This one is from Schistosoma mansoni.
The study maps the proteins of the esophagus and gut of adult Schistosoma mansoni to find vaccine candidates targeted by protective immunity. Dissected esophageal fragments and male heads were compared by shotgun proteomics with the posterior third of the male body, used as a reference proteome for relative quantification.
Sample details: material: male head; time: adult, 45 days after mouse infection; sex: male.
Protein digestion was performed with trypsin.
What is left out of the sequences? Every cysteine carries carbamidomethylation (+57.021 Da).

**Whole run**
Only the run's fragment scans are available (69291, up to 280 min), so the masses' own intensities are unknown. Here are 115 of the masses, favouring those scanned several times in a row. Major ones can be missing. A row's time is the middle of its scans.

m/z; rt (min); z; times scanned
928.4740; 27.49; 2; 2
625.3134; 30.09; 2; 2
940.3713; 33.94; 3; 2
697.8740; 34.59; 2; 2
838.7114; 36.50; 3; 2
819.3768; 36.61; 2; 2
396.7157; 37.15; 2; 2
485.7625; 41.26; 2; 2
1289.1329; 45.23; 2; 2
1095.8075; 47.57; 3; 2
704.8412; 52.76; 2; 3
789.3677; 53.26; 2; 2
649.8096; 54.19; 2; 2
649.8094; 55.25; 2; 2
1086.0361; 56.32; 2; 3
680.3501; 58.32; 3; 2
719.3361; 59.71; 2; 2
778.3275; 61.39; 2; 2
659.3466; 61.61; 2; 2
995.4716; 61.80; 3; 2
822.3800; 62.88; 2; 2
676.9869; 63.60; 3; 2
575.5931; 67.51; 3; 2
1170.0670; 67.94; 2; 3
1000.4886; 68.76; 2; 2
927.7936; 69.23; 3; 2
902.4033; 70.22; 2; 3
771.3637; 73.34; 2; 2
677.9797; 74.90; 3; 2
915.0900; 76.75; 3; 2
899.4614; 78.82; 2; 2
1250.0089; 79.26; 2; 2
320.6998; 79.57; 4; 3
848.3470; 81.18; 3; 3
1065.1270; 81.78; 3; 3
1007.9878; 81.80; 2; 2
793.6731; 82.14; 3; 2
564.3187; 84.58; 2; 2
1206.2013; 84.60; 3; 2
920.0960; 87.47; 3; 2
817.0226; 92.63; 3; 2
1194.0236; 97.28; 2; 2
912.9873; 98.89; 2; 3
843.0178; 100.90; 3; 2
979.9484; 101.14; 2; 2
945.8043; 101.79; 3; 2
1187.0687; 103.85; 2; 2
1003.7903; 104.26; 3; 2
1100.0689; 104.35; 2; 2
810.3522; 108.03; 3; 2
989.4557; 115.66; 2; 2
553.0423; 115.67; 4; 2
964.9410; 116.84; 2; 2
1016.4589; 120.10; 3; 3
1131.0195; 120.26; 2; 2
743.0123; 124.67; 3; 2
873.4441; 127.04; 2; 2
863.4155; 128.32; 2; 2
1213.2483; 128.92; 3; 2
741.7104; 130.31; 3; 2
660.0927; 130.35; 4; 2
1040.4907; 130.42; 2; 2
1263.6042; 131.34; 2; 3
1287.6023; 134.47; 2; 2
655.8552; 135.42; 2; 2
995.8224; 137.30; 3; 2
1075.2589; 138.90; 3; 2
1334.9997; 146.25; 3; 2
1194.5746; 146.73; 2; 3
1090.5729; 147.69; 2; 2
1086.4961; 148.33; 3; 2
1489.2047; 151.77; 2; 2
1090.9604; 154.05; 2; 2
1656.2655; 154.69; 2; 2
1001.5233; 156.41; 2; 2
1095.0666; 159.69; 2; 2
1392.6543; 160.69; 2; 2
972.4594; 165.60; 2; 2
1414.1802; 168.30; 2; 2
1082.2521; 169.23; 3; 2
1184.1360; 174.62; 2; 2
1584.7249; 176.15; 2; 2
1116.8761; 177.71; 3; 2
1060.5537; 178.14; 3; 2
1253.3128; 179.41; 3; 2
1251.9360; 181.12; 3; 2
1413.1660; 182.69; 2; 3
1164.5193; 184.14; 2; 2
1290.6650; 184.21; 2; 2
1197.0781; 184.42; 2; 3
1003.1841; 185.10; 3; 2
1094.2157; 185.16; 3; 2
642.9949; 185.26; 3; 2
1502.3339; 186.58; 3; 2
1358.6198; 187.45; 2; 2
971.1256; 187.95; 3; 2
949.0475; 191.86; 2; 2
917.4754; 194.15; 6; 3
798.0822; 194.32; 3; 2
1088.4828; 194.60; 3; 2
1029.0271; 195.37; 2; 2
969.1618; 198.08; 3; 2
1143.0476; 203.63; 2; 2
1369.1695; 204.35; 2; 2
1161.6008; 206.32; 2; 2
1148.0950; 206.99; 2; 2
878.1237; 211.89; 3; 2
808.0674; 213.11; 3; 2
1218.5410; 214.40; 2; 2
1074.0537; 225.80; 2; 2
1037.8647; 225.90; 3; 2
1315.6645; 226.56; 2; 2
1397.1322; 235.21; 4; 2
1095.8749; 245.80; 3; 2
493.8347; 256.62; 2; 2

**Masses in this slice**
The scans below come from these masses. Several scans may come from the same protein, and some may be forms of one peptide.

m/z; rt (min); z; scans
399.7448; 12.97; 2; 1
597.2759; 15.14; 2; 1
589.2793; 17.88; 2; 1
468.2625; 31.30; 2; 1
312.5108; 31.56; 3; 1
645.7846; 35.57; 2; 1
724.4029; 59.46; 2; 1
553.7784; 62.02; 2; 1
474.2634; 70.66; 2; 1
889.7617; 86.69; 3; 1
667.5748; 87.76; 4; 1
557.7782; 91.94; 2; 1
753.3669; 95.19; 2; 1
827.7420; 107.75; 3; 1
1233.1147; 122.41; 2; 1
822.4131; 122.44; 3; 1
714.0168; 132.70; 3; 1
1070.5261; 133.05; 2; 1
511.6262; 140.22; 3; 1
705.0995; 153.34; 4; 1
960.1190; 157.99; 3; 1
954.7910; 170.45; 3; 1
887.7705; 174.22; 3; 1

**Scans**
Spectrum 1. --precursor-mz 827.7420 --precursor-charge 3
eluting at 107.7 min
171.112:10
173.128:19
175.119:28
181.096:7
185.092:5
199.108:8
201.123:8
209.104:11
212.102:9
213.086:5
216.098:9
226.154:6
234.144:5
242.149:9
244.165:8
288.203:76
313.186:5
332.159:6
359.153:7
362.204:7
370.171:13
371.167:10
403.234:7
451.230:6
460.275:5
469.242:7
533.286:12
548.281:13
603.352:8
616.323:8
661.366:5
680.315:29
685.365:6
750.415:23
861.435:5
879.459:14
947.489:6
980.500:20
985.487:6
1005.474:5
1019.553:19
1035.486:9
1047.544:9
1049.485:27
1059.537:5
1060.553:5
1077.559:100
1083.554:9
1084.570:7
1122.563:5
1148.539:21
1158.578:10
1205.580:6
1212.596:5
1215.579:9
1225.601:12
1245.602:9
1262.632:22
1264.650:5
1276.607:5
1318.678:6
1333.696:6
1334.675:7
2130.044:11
Top candidate: AHGPGIM[Oxidation]PTGNVAGQPTEFTVDIR [secure, 99%]
Source protein: Filamin (A0A3Q0KB95)
Peak identities:
mz,ion
175.119,y1 +R
288.203,y2 +I
403.234,y3 +D
603.352,y5 +TV
750.415,y6 +F
879.459,y7 +E
980.500,y8 +T
1077.559,y9 +P
1262.632,y11 +GQ
1333.696,y12 +A
1205.580,y23^2
209.104,b2 +AH
533.286,b6
680.315,b7 +M[Oxidation]
1049.485,b11
1148.539,b12 +V
1276.607,b14 +AG
861.435,y7-18
1059.537,y9-18
1245.602,y11-17
616.323,b7-64
985.487,b11-64
171.112,internal GI
173.128,internal TV-28
181.096,internal PT-18
199.108,internal PT
201.123,internal TV
212.102,internal GPG
370.171,internal PTGN
469.242,internal PTGNV

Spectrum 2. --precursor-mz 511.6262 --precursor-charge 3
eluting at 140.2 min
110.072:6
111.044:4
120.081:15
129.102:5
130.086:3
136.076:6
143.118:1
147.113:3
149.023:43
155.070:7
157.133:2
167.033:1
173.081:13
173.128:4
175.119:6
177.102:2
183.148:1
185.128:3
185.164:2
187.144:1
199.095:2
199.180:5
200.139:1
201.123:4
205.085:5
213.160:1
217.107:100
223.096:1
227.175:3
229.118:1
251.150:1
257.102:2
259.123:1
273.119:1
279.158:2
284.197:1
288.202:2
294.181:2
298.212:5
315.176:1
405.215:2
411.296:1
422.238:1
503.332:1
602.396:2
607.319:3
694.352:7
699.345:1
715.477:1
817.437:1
Top candidate: LIALVESLSGQQFK [secure, 99%]
Source protein: Filamin (A0A3Q0KB95)
Peak identities:
mz,ion
147.113,y1 +K
294.181,y2 +F
422.238,y3 +Q
607.319,y5 +GQ
694.352,y6 +S
227.175,b2 +LI
298.212,b3 +A
411.296,b4 +L
129.102,y1-18
130.086,y1-17
405.215,y3-17
199.180,a2
120.081,imm. F

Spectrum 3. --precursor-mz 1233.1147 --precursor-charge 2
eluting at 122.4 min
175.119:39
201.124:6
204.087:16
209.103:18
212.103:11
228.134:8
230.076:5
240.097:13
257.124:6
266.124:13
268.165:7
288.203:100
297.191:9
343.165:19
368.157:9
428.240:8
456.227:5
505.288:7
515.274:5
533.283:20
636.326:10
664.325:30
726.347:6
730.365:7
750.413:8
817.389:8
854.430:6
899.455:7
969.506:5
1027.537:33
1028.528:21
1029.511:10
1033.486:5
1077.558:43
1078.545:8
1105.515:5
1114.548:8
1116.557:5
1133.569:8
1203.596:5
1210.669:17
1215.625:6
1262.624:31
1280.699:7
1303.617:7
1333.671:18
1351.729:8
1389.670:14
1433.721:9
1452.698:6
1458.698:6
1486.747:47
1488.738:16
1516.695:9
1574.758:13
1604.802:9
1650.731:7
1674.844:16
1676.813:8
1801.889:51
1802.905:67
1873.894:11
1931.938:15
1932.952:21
Against scan 1, this peptide measures about 15.99 Da lighter. Shared peaks include that scan's b2, b6, y1, y2, y6, y9, y11 and y12. Moved by the same mass: that scan's b7 to 664.325, b11 to 1033.486.
Top candidate: AHGPGIMPTGNVAGQPTEFTVDIR [probable, 90%]
Source protein: Filamin (A0A3Q0KB95)
Peak identities:
mz,ion
175.119,y1 +R
288.203,y2 +I
750.413,y6
1077.558,y9 +PTE
1262.624,y11 +GQ
1333.671,y12 +A
1801.889,y17
1932.952,y18 +M
209.103,b2 +AH
266.124,b3 +G
533.283,b6 +PGI
664.325,b7 +M
1033.486,b11
1203.596,b13 +VA
515.274,b6-18
1114.548,b12-18
505.288,a6
636.326,a7
201.124,internal TV
212.103,internal GPG
228.134,internal VAG
257.124,internal AGQ
268.165,internal PGI
1802.905,y17 13C

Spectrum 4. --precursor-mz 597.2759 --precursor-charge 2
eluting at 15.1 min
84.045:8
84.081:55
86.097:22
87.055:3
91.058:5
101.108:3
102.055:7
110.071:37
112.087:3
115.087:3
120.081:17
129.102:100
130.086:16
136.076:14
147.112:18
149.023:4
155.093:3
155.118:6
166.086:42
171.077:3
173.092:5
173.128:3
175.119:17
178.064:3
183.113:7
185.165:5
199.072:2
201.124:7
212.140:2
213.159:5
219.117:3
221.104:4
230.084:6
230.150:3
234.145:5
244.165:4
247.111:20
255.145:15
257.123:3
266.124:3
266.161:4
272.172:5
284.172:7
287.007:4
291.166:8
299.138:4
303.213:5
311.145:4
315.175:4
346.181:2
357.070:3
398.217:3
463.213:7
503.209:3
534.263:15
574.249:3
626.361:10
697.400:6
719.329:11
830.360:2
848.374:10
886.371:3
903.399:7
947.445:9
Top candidate: VM[Oxidation]VEGAQGDGSK [secure, 99%]
Source protein: Filamin (A0A3Q0KB95)
Peak identities:
mz,ion
147.112,y1 +K
234.145,y2 +S
291.166,y3 +G
463.213,y5 +GD
719.329,y8 +GAQ
848.374,y9 +E
947.445,y10 +V
247.111,b2 +VM[Oxidation]
346.181,b3 +V
903.399,b9
129.102,y1-18
130.086,y1-17
574.249,y6-17
830.360,y9-18
183.113,b2-64
886.371,b9-17
219.117,a2
84.045,imm. E-18
84.081,imm. K-17
101.108,imm. K
102.055,imm. E

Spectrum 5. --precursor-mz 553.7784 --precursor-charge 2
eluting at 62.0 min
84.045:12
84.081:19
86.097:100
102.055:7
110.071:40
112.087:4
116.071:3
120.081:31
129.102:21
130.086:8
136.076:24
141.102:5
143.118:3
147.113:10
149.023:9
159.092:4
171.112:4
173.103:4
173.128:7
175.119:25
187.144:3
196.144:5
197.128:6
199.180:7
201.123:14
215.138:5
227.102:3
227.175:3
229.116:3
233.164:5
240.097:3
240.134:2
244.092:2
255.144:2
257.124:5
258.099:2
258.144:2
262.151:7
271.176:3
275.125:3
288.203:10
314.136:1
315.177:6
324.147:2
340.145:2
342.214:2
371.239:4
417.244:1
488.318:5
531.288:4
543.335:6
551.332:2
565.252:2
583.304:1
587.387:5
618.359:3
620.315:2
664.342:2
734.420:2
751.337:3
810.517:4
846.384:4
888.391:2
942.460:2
Top candidate: FLEENEGLR [uncertain, 50%] or anything else [uncertain, 50%]
Source protein: Filamin (A0A3Q0KB95), if the peptide is right
Peak identities:
mz,ion
175.119,y1 +R
288.203,y2 +L
846.384,y7
271.176,y2-17
942.460,y8-17
233.164,a2
84.045,imm. E-18
86.097,imm. L/I
102.055,imm. E
112.087,imm. R-17
120.081,imm. F

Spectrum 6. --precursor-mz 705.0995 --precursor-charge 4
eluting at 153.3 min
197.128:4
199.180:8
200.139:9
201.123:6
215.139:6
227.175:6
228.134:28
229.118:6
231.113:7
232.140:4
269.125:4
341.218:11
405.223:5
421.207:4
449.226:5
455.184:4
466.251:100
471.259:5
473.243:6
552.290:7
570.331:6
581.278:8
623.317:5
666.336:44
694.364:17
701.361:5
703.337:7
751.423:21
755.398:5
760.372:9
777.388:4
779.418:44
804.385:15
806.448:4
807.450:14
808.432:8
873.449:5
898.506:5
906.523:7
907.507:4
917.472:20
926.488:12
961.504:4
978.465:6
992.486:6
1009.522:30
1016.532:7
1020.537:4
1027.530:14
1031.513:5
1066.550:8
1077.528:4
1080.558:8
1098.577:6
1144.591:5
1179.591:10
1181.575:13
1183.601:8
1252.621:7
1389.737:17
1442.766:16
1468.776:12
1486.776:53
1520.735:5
Top candidate: RTFFNIFTAAAGPGNADCVILDPHGR [secure, 99%]
Source protein: Filamin (A0A3Q0KB95)
Peak identities:
mz,ion
232.140,y2 +GR
466.251,y4 +PH
581.278,y5 +D
694.364,y6 +L
807.450,y7 +I
906.523,y8 +V
1066.550,y9 +C
1181.575,y10 +D
1252.621,y11 +A
1520.735,y14 +PGN
405.223,b3 +RTF
552.290,b4 +F
666.336,b5 +N
779.418,b6 +I
926.488,b7 +F
1027.530,b8 +T
1098.577,b9 +A
449.226,y4-17
703.337,y13-18^2
1009.522,b8-18
1080.558,b9-18
751.423,a6
199.180,internal IL-28
200.139,internal NI-28
201.123,internal LD-28
227.175,internal IL
228.134,internal NI
229.118,internal LD
269.125,internal PGN

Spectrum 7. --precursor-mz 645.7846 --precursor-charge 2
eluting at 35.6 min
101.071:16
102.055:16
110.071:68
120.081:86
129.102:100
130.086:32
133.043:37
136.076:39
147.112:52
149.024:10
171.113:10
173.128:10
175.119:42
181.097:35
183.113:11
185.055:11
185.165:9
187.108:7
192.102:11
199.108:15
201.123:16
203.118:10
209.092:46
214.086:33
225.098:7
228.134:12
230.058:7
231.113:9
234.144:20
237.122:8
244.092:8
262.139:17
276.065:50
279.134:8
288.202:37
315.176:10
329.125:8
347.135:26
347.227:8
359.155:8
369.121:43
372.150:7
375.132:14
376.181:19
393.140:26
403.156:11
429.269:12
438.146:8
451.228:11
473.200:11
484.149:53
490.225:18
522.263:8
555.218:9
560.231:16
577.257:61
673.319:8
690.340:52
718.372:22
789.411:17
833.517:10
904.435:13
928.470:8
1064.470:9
Top candidate: EPCDVLSNNDK [secure, 99%]
Source protein: Filamin (A0A3Q0KB95)
Peak identities:
mz,ion
147.112,y1 +K
262.139,y2 +D
376.181,y3 +N
490.225,y4 +N
577.257,y5 +S
690.340,y6 +L
789.411,y7 +V
904.435,y8 +D
1064.470,y9 +C
129.102,y1-18
130.086,y1-17
359.155,y3-17
473.200,y4-17
560.231,y5-17
673.319,y6-17
209.092,b2-18
369.121,b3-18
484.149,b4-18
102.055,a1
199.108,a2
375.132,internal CDV
133.043,imm. C(cam)

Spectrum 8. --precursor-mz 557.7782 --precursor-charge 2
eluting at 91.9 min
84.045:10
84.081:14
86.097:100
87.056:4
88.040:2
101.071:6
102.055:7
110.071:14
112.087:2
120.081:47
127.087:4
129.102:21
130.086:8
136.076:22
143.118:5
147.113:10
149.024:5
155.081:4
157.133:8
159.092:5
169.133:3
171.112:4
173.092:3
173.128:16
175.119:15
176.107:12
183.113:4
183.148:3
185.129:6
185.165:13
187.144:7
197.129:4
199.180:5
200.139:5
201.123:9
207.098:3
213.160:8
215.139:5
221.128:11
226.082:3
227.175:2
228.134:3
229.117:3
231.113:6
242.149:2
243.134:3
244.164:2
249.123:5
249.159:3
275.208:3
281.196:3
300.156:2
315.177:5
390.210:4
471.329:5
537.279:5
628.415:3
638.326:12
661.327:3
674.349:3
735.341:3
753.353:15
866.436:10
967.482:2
Top candidate: FTIDTFSAGR [secure, 99%]
Source protein: Filamin (A0A3Q0KB95)
Peak identities:
mz,ion
175.119,y1 +R
390.210,y4 +SAG
537.279,y5 +F
638.326,y6 +T
753.353,y7 +D
866.436,y8 +I
967.482,y9 +T
249.123,b2 +FT
735.341,y7-18
231.113,b2-18
221.128,a2
187.144,internal TI-28
197.129,internal TI-18
201.123,internal ID-28
215.139,internal TI
229.117,internal ID
86.097,imm. L/I
88.040,imm. D
112.087,imm. R-17
120.081,imm. F

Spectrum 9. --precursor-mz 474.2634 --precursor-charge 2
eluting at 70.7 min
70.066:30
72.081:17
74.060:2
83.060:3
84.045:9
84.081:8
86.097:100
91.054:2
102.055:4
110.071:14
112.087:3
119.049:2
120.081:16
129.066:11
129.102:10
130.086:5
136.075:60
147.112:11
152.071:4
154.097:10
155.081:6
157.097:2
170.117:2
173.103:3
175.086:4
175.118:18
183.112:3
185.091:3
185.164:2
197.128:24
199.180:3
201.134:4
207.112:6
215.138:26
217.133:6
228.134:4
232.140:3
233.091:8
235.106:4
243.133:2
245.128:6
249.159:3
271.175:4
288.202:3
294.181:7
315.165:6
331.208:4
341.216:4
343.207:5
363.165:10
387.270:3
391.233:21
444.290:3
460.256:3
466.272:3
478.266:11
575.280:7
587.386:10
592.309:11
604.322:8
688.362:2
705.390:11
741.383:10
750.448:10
Top candidate: EILNSPFK [secure, 99%]
Source protein: Filamin (A0A3Q0KB95)
Peak identities:
mz,ion
147.112,y1 +K
294.181,y2 +F
391.233,y3 +P
478.266,y4 +S
592.309,y5 +N
705.390,y6 +L
243.133,b2 +EI
129.102,y1-18
130.086,y1-17
460.256,y4-18
575.280,y5-17
688.362,y6-17
102.055,a1
215.138,a2
157.097,internal SP-28
185.091,internal SP
217.133,internal PF-28
228.134,internal LN
245.128,internal PF
315.165,internal LNS
341.216,internal ILN
70.066,imm. P
84.045,imm. E-18
84.081,imm. K-17
86.097,imm. L/I
120.081,imm. F

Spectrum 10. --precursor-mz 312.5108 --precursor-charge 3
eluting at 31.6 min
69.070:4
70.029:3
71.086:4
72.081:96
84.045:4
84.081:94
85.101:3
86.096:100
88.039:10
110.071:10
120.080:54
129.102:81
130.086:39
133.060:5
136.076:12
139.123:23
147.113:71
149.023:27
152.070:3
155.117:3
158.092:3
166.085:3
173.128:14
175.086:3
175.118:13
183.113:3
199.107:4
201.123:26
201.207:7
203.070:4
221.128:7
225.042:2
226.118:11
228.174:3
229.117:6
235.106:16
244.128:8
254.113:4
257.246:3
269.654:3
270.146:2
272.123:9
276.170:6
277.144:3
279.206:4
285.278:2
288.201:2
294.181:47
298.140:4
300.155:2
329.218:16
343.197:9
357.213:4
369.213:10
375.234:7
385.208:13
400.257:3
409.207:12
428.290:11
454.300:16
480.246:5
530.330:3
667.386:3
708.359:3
Top candidate: VKDLADFK [secure, 99%]
Source protein: Filamin (A0A3Q0KB95)
Peak identities:
mz,ion
147.113,y1 +K
294.181,y2 +F
409.207,y3 +D
480.246,y4 +A
708.359,y6 +DL
228.174,b2 +VK
343.197,b3 +D
129.102,y1-18
130.086,y1-17
276.170,y2-18
201.123,internal DL-28
229.117,internal DL
244.128,internal KD
300.155,internal DLA
357.213,internal KDL
72.081,imm. V
84.081,imm. K-17
86.096,imm. L/I
88.039,imm. D
120.080,imm. F

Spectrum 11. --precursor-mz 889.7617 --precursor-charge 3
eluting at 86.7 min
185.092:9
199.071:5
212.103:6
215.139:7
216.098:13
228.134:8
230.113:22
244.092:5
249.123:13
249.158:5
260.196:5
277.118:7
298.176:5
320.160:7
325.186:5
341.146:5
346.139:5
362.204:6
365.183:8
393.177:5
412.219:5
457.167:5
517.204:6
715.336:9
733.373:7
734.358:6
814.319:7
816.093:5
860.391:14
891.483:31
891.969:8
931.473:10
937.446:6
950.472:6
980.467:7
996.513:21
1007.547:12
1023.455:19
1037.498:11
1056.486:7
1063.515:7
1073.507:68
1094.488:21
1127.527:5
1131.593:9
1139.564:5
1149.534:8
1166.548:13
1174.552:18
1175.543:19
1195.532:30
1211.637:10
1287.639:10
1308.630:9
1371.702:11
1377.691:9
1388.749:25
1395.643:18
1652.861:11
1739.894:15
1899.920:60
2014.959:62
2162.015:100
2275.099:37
Top candidate: TGAYLFDCSYTPQRPGTHQVNVR [probable, 90%]
Source protein: Filamin (A0A3Q0KB95)
Peak identities:
mz,ion
1007.547,y9
1388.749,y12 +PQR
1652.861,y14 +YT
1739.894,y15 +S
1899.920,y16 +C
950.472,y16^2
2014.959,y17 +D
2162.015,y18 +F
2275.099,y19 +L
230.113,b3 +TGA
393.177,b4 +Y
212.103,b3-18
365.183,a4

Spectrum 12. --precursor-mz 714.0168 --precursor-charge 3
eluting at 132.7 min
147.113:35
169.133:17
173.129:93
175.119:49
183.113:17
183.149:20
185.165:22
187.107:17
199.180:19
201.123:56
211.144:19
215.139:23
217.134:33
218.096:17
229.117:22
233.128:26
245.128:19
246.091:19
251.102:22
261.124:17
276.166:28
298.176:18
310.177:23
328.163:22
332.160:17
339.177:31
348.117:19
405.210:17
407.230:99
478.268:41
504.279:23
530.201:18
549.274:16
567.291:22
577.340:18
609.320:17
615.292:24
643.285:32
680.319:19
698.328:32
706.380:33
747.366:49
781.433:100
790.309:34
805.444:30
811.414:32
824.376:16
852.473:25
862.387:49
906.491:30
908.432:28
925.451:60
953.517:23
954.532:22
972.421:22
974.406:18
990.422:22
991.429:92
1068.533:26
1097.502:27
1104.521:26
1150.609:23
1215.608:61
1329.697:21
Top candidate: YGGDHIM[Oxidation]LSPFTVEVAPYK [secure, 99%]
Source protein: Filamin (A0A3Q0KB95)
Peak identities:
mz,ion
147.113,y1 +K
310.177,y2 +Y
407.230,y3 +P
478.268,y4 +A
577.340,y5 +V
706.380,y6 +E
805.444,y7 +V
906.491,y8 +T
1150.609,y10 +PF
530.201,b5
643.285,b6 +I
790.309,b7 +M[Oxidation]
990.422,b9 +LS
567.291,y10-17^2
972.421,b9-18
615.292,a6
298.176,internal LSP
332.160,internal SPF
Probable co-eluting peptide: SLHQTMLNLLEDNEVETR [z=3] - y1 175.119, b2 201.123, y2 276.166, y3 405.210, y4 504.279, b6 698.328, y6 747.366, b7 811.414, y7 862.387, b8 925.451, y8 991.429, y9 1104.521

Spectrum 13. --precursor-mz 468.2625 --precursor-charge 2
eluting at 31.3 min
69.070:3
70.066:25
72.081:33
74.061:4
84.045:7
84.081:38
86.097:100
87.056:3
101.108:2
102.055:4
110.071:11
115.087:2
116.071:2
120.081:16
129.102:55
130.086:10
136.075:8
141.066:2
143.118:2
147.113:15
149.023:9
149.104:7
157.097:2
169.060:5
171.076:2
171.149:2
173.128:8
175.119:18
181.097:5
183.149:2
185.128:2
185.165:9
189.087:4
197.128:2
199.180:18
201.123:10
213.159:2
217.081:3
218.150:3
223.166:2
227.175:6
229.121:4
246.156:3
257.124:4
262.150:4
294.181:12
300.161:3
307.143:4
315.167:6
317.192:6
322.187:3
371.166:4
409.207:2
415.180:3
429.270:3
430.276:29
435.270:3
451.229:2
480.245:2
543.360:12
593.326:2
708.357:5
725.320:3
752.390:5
The same neutral mass as scan 10, in a different charge state and at about the same time. Shared peaks include scan 10's y1, y2, y3, y4 and y6.
Top candidate: VKDLADFK [secure, 99%]
Source protein: Filamin (A0A3Q0KB95)
Peak identities:
mz,ion
147.113,y1 +K
294.181,y2 +F
409.207,y3 +D
480.245,y4 +A
593.326,y5 +L
708.357,y6 +D
129.102,y1-18
130.086,y1-17
415.180,internal DLAD
72.081,imm. V
84.081,imm. K-17
86.097,imm. L/I
101.108,imm. K
120.081,imm. F

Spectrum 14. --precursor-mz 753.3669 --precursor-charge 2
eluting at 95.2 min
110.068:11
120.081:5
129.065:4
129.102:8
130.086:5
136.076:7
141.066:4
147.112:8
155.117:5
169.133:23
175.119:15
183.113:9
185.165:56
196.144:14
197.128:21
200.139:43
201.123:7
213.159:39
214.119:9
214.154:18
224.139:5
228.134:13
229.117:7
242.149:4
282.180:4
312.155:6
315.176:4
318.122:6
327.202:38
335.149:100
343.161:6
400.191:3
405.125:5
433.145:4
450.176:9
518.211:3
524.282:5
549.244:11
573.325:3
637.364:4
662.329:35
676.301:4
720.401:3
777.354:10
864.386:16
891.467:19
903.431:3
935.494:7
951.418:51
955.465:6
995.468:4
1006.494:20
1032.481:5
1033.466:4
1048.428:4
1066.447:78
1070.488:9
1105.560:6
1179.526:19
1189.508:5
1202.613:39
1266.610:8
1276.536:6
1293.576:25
Top candidate: LVNIDSSDIVDCR [secure, 99%]
Source protein: Filamin (A0A3Q0KB95)
Peak identities:
mz,ion
175.119,y1 +R
335.149,y2 +C
450.176,y3 +D
549.244,y4 +V
662.329,y5 +I
777.354,y6 +D
864.386,y7 +S
951.418,y8 +S
1066.447,y9 +D
1179.526,y10 +I
1293.576,y11 +N
213.159,b2 +LV
327.202,b3 +N
318.122,y2-17
433.145,y3-17
1048.428,y9-18
1276.536,y11-17
185.165,a2
200.139,internal NI-28
201.123,internal ID-28
214.119,internal VN
228.134,internal NI
229.117,internal ID
343.161,internal NID
405.125,internal DSSD

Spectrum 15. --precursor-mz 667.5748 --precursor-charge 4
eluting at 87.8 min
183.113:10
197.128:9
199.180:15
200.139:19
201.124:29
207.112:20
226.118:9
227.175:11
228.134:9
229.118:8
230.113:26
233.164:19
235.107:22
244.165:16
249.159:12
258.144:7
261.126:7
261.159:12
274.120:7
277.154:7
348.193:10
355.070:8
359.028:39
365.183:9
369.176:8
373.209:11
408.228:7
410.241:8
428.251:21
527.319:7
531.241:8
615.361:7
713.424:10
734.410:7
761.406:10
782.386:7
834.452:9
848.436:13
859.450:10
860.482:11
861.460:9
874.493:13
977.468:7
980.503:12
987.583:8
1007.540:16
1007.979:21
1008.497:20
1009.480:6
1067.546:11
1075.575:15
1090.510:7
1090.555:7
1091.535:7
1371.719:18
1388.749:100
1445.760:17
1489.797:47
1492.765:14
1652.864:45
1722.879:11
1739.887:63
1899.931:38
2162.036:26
Same neutral mass as scan 11, at another charge. The peaks in common include that scan's b3, y9, y12, y14, y15, y16 and y18.
Top candidate: TGAYLFDCSYTPQRPGTHQVNVR [probable, 90%]
Source protein: Filamin (A0A3Q0KB95)
Peak identities:
mz,ion
615.361,y5
1007.540,y9
1388.749,y12 +PQR
1489.797,y13 +T
1652.864,y14 +Y
1739.887,y15 +S
1899.931,y16 +C
1007.979,y17^2 +D
2162.036,y18 +F
230.113,b3 +TGA
1371.719,y12-17
1722.879,y15-17
200.139,internal QV-28
207.112,internal AY-28
226.118,internal PQ
228.134,internal QV
233.164,internal LF-28
235.107,internal AY
249.159,internal YL-28
261.159,internal LF
277.154,internal YL
348.193,internal AYL

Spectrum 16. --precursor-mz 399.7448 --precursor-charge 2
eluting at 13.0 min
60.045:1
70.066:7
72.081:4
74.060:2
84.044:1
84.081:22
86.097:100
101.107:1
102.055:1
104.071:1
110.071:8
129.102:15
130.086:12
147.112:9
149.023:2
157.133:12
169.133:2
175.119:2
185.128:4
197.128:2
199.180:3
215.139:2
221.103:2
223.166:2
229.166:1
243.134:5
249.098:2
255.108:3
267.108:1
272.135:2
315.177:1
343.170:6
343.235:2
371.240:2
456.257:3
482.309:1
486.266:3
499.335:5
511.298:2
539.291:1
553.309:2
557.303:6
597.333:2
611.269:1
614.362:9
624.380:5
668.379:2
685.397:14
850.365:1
Top candidate: LADRPVK [secure, 99%]
Source protein: Filamin (A0A3Q0KB95)
Peak identities:
mz,ion
147.112,y1 +K
343.235,y3 +PV
499.335,y4 +R
614.362,y5 +D
685.397,y6 +A
185.128,b2 +LA
456.257,b4 +DR
553.309,b5 +P
129.102,y1-18
130.086,y1-17
482.309,y4-17
597.333,y5-17
668.379,y6-17
157.133,a2
169.133,internal PV-28
197.128,internal PV
272.135,internal DR
343.170,internal ADR
70.066,imm. P
72.081,imm. V
84.081,imm. K-17
86.097,imm. L/I
101.107,imm. K

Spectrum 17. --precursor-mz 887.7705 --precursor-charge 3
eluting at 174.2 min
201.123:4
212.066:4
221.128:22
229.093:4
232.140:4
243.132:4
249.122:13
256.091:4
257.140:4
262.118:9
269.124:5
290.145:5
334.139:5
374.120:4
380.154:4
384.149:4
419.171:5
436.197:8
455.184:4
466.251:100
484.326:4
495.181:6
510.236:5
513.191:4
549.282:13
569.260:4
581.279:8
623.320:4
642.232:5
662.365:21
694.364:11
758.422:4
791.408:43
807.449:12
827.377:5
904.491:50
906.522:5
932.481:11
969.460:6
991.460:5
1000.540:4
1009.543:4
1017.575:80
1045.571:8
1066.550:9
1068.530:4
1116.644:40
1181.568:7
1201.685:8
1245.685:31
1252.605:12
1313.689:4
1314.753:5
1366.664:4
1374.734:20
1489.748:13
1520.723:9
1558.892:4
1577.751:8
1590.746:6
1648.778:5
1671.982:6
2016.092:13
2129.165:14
Against scan 6, this peptide measures about 156.08 Da lighter. Recurring here: scan 6's y5, y6, y7, y8, y9, y10, y11 and y14.
Top candidate: TFFNIFTAAAGPGNADCVILDPHGR [secure, 99%]
Source protein: Filamin (A0A3Q0KB95)
Peak identities:
mz,ion
232.140,y2 +GR
466.251,y4 +PH
581.279,y5 +D
694.364,y6 +L
807.449,y7 +I
906.522,y8 +V
1066.550,y9 +C
1181.568,y10 +D
1252.605,y11 +A
1366.664,y12 +N
1520.723,y14 +PG
1577.751,y15 +G
1648.778,y16 +A
249.122,b2 +TF
510.236,b4 +FN
623.320,b5 +I
221.128,a2
269.124,internal PGN

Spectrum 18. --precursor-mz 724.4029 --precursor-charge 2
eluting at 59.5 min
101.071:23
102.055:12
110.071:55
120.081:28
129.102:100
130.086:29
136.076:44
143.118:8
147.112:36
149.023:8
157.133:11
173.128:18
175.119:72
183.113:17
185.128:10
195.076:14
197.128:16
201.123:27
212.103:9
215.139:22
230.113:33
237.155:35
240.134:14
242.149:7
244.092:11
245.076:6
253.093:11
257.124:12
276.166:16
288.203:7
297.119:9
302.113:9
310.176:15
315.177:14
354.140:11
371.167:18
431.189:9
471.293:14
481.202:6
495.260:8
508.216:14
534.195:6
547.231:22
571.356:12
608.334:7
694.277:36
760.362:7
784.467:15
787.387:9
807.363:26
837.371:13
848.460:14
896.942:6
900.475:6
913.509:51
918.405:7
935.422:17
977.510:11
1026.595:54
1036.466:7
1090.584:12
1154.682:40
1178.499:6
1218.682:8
Top candidate: TQKLENVTM[Oxidation]VLR [probable, 90%]
Source protein: Filamin (A0A3Q0KB95)
Peak identities:
mz,ion
175.119,y1 +R
288.203,y2 +L
848.460,y7
977.510,y8 +E
1090.584,y9 +L
1218.682,y10 +K
230.113,b2 +TQ
471.293,b4 +KL
571.356,y5-64
784.467,y7-64
913.509,y8-64
1026.595,y9-64
1154.682,y10-64
212.103,b2-18
101.071,imm. Q
102.055,imm. E
Probable co-eluting peptide: LSANEQLGESMDR [z=2] - b2 201.123, y4 508.216, y6 694.277, y7 807.363, y8 935.422

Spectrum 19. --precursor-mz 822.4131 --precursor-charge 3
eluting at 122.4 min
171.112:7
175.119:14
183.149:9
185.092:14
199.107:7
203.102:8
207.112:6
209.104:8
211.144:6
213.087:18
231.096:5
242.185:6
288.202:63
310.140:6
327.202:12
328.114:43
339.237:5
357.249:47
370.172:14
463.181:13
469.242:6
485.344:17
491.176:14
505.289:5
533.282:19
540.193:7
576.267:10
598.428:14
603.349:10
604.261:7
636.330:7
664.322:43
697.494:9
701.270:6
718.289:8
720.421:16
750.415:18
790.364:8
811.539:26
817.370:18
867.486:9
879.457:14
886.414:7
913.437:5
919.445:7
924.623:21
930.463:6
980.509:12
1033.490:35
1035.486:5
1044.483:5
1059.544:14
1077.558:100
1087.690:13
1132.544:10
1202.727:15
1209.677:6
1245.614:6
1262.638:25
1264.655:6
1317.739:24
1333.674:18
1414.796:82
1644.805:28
The same neutral mass as scan 3, in a different charge state and at about the same time. The peaks in common include scan 3's b7, b11, y1, y2, y6, y9, y11 and y12.
Top candidate: AHGPGIMPTGNVAGQPTEFTVDIR [secure, 99%]
Source protein: Filamin (A0A3Q0KB95)
Peak identities:
mz,ion
175.119,y1 +R
288.202,y2 +I
603.349,y5 +TVD
750.415,y6 +F
879.457,y7 +E
980.509,y8 +T
1077.558,y9 +P
1262.638,y11 +GQ
1333.674,y12 +A
209.104,b2 +AH
533.282,b6
664.322,b7 +M
919.445,b10 +PTG
1033.490,b11 +N
1059.544,y9-18
1245.614,y11-17
505.289,a6
636.330,a7
370.172,internal PTGN
469.242,internal PTGNV
576.267,internal PTEFT
Probable co-eluting peptide: ETPDDYLNVLKPIK [z=2] - b2 231.096, y3 357.249, y4 485.344, y5 598.428, y6 697.494, y7 811.539, y8 924.623, y9 1087.690, y11 1317.739, y12 1414.796

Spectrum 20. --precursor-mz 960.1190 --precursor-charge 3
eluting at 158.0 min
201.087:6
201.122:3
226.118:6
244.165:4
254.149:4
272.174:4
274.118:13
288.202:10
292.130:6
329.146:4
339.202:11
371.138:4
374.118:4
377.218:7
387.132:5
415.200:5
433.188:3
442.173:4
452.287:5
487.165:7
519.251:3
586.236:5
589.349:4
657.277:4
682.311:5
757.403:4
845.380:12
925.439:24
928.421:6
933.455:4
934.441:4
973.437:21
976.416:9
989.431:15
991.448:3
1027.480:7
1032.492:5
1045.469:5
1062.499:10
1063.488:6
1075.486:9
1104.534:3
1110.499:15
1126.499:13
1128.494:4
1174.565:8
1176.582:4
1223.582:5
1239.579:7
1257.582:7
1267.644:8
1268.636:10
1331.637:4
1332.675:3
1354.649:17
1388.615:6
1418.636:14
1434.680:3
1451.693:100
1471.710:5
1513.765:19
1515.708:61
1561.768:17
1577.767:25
Top candidate: EAMGAAEQWLDVPQLIHPEEM[Oxidation]TNPR [probable, 90%]
Source protein: Filamin (A0A3Q0KB95)
Peak identities:
mz,ion
272.174,y2 +PR
989.431,y8
1126.499,y9 +H
1239.579,y10 +I
1577.767,y13 +PQL
1174.565,y19^2
201.087,b2 +EA
925.439,y8-64
1062.499,y9-64
371.138,b4-18
442.173,b5-18

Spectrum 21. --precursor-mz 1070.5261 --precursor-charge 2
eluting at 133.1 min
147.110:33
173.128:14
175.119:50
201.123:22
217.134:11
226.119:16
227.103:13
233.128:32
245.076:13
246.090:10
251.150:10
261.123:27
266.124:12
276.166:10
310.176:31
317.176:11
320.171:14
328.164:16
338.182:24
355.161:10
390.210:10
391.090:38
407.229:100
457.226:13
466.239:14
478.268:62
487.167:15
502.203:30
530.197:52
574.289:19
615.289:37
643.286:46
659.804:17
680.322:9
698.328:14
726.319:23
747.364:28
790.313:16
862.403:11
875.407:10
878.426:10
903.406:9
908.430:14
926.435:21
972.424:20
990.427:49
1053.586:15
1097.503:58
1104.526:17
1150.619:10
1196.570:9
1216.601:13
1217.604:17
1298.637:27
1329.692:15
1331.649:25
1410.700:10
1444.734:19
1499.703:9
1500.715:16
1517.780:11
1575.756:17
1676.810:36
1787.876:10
Same neutral mass as scan 12, at another charge and at about the same time. Shared peaks include that scan's b6, b7, b9, y1, y2, y3, y4 and y10.
Top candidate: YGGDHIM[Oxidation]LSPFTVEVAPYK [secure, 99%]
Source protein: Filamin (A0A3Q0KB95)
Peak identities:
mz,ion
147.110,y1 +K
310.176,y2 +Y
407.229,y3 +P
478.268,y4 +A
1150.619,y10
530.197,b5
643.286,b6 +I
790.313,b7 +M[Oxidation]
903.406,b8 +L
990.427,b9 +S
726.319,b7-64
926.435,b9-64
972.424,b9-18
502.203,a5
615.289,a6
875.407,a8
574.289,internal PFTVE

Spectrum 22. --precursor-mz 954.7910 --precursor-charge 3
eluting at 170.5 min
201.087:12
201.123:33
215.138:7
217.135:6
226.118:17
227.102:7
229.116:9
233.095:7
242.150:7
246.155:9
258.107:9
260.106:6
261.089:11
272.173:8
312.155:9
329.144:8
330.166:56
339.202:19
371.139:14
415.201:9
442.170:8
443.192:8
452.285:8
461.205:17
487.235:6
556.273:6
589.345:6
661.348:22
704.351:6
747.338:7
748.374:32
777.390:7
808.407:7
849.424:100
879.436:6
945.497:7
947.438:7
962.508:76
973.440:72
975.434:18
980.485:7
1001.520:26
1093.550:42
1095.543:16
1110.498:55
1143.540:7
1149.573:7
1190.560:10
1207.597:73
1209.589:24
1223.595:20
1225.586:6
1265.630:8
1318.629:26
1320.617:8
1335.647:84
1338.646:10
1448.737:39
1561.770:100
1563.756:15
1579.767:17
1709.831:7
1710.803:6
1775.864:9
Compared with scan 20, the neutral mass is about 15.98 Da lighter. The peaks in common include scan 20's b2 and y2. Moved by the same mass: that scan's y8 to 973.440, y9 to 1110.498, y10 to 1223.595, y13 to 1561.770.
Top candidate: EAMGAAEQWLDVPQLIHPEEMTNPR [probable, 90%]
Source protein: Filamin (A0A3Q0KB95)
Peak identities:
mz,ion
272.173,y2 +PR
747.338,y6
973.440,y8 +PE
1110.498,y9 +H
1223.595,y10 +I
1561.770,y13 +PQL
1775.864,y15 +DV
201.087,b2 +EA
879.436,y15-18^2
1093.550,y18-17^2
371.139,b4-18
442.170,b5-18
260.106,internal AMG
312.155,internal DVP
329.144,internal AEQ
339.202,internal PQL
452.285,internal PQLI
589.345,internal PQLIH

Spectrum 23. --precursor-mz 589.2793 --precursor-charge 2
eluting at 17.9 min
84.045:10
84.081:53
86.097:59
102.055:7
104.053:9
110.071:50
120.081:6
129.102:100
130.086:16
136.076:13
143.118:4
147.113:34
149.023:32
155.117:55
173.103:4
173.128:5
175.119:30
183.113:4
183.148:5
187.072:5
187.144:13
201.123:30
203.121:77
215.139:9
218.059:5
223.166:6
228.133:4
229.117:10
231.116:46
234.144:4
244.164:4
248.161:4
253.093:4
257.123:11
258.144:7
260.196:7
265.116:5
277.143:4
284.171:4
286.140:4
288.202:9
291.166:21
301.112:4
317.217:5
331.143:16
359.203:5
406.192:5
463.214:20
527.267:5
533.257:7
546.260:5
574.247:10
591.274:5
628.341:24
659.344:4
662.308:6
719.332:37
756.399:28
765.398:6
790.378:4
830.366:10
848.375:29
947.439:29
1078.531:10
Compared with scan 4, the neutral mass is about 15.99 Da lighter. Shared peaks include that scan's y1, y2, y3, y5, y8, y9 and y10. Shifted by that mass: that scan's b2 to 231.116.
Top candidate: VMVEGAQGDGSK [secure, 99%]
Source protein: Filamin (A0A3Q0KB95)
Peak identities:
mz,ion
147.113,y1 +K
234.144,y2 +S
291.166,y3 +G
406.192,y4 +D
463.214,y5 +G
591.274,y6 +Q
662.308,y7 +A
719.332,y8 +G
848.375,y9 +E
947.439,y10 +V
231.116,b2 +VM
129.102,y1-18
130.086,y1-17
574.247,y6-17
830.366,y9-18
203.121,a2
257.123,internal GAQ
286.140,internal VEG
301.112,internal QGD
84.045,imm. E-18
84.081,imm. K-17
102.055,imm. E
104.053,imm. M

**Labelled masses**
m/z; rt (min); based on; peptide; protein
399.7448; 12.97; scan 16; LADRPVK; Filamin (A0A3Q0KB95)
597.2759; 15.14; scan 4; VM[Oxidation]VEGAQGDGSK; Filamin (A0A3Q0KB95)
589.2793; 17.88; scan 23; VMVEGAQGDGSK; Filamin (A0A3Q0KB95)
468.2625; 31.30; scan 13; VKDLADFK; Filamin (A0A3Q0KB95)
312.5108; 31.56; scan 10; VKDLADFK; Filamin (A0A3Q0KB95)
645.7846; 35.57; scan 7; EPCDVLSNNDK; Filamin (A0A3Q0KB95)
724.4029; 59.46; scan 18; TQKLENVTM[Oxidation]VLR; Filamin (A0A3Q0KB95)
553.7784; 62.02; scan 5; FLEENEGLR (only a guess); Filamin (A0A3Q0KB95), if the peptide is right
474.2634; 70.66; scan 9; EILNSPFK; Filamin (A0A3Q0KB95)
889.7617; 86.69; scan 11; TGAYLFDCSYTPQRPGTHQVNVR; Filamin (A0A3Q0KB95)
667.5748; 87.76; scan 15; TGAYLFDCSYTPQRPGTHQVNVR; Filamin (A0A3Q0KB95)
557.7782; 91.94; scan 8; FTIDTFSAGR; Filamin (A0A3Q0KB95)
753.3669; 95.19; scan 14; LVNIDSSDIVDCR; Filamin (A0A3Q0KB95)
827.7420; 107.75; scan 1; AHGPGIM[Oxidation]PTGNVAGQPTEFTVDIR; Filamin (A0A3Q0KB95)
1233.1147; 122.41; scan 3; AHGPGIMPTGNVAGQPTEFTVDIR; Filamin (A0A3Q0KB95)
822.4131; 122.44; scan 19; AHGPGIMPTGNVAGQPTEFTVDIR; Filamin (A0A3Q0KB95)
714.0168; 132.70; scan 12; YGGDHIM[Oxidation]LSPFTVEVAPYK; Filamin (A0A3Q0KB95)
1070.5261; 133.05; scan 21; YGGDHIM[Oxidation]LSPFTVEVAPYK; Filamin (A0A3Q0KB95)
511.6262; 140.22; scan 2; LIALVESLSGQQFK; Filamin (A0A3Q0KB95)
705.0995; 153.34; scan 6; RTFFNIFTAAAGPGNADCVILDPHGR; Filamin (A0A3Q0KB95)
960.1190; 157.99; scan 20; EAMGAAEQWLDVPQLIHPEEM[Oxidation]TNPR; Filamin (A0A3Q0KB95)
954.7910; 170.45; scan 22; EAMGAAEQWLDVPQLIHPEEMTNPR; Filamin (A0A3Q0KB95)
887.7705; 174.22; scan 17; TFFNIFTAAAGPGNADCVILDPHGR; Filamin (A0A3Q0KB95)

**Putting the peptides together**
- Scans 1, 2, 3, 4, 6, 7, 8, 9, 10, 11, 12, 13, 14, 15, 16, 17, 18, 19, 20, 21, 22 and 23: 15 peptides of Filamin (A0A3Q0KB95). These scans cover residues 67-80, 90-101, 111-123, 170-176, 217-241, 294-303, 318-328, 354-373, 391-416, 521-528, 558-599 and 700-723 of its 2483 residues. Scan 5 may belong here too.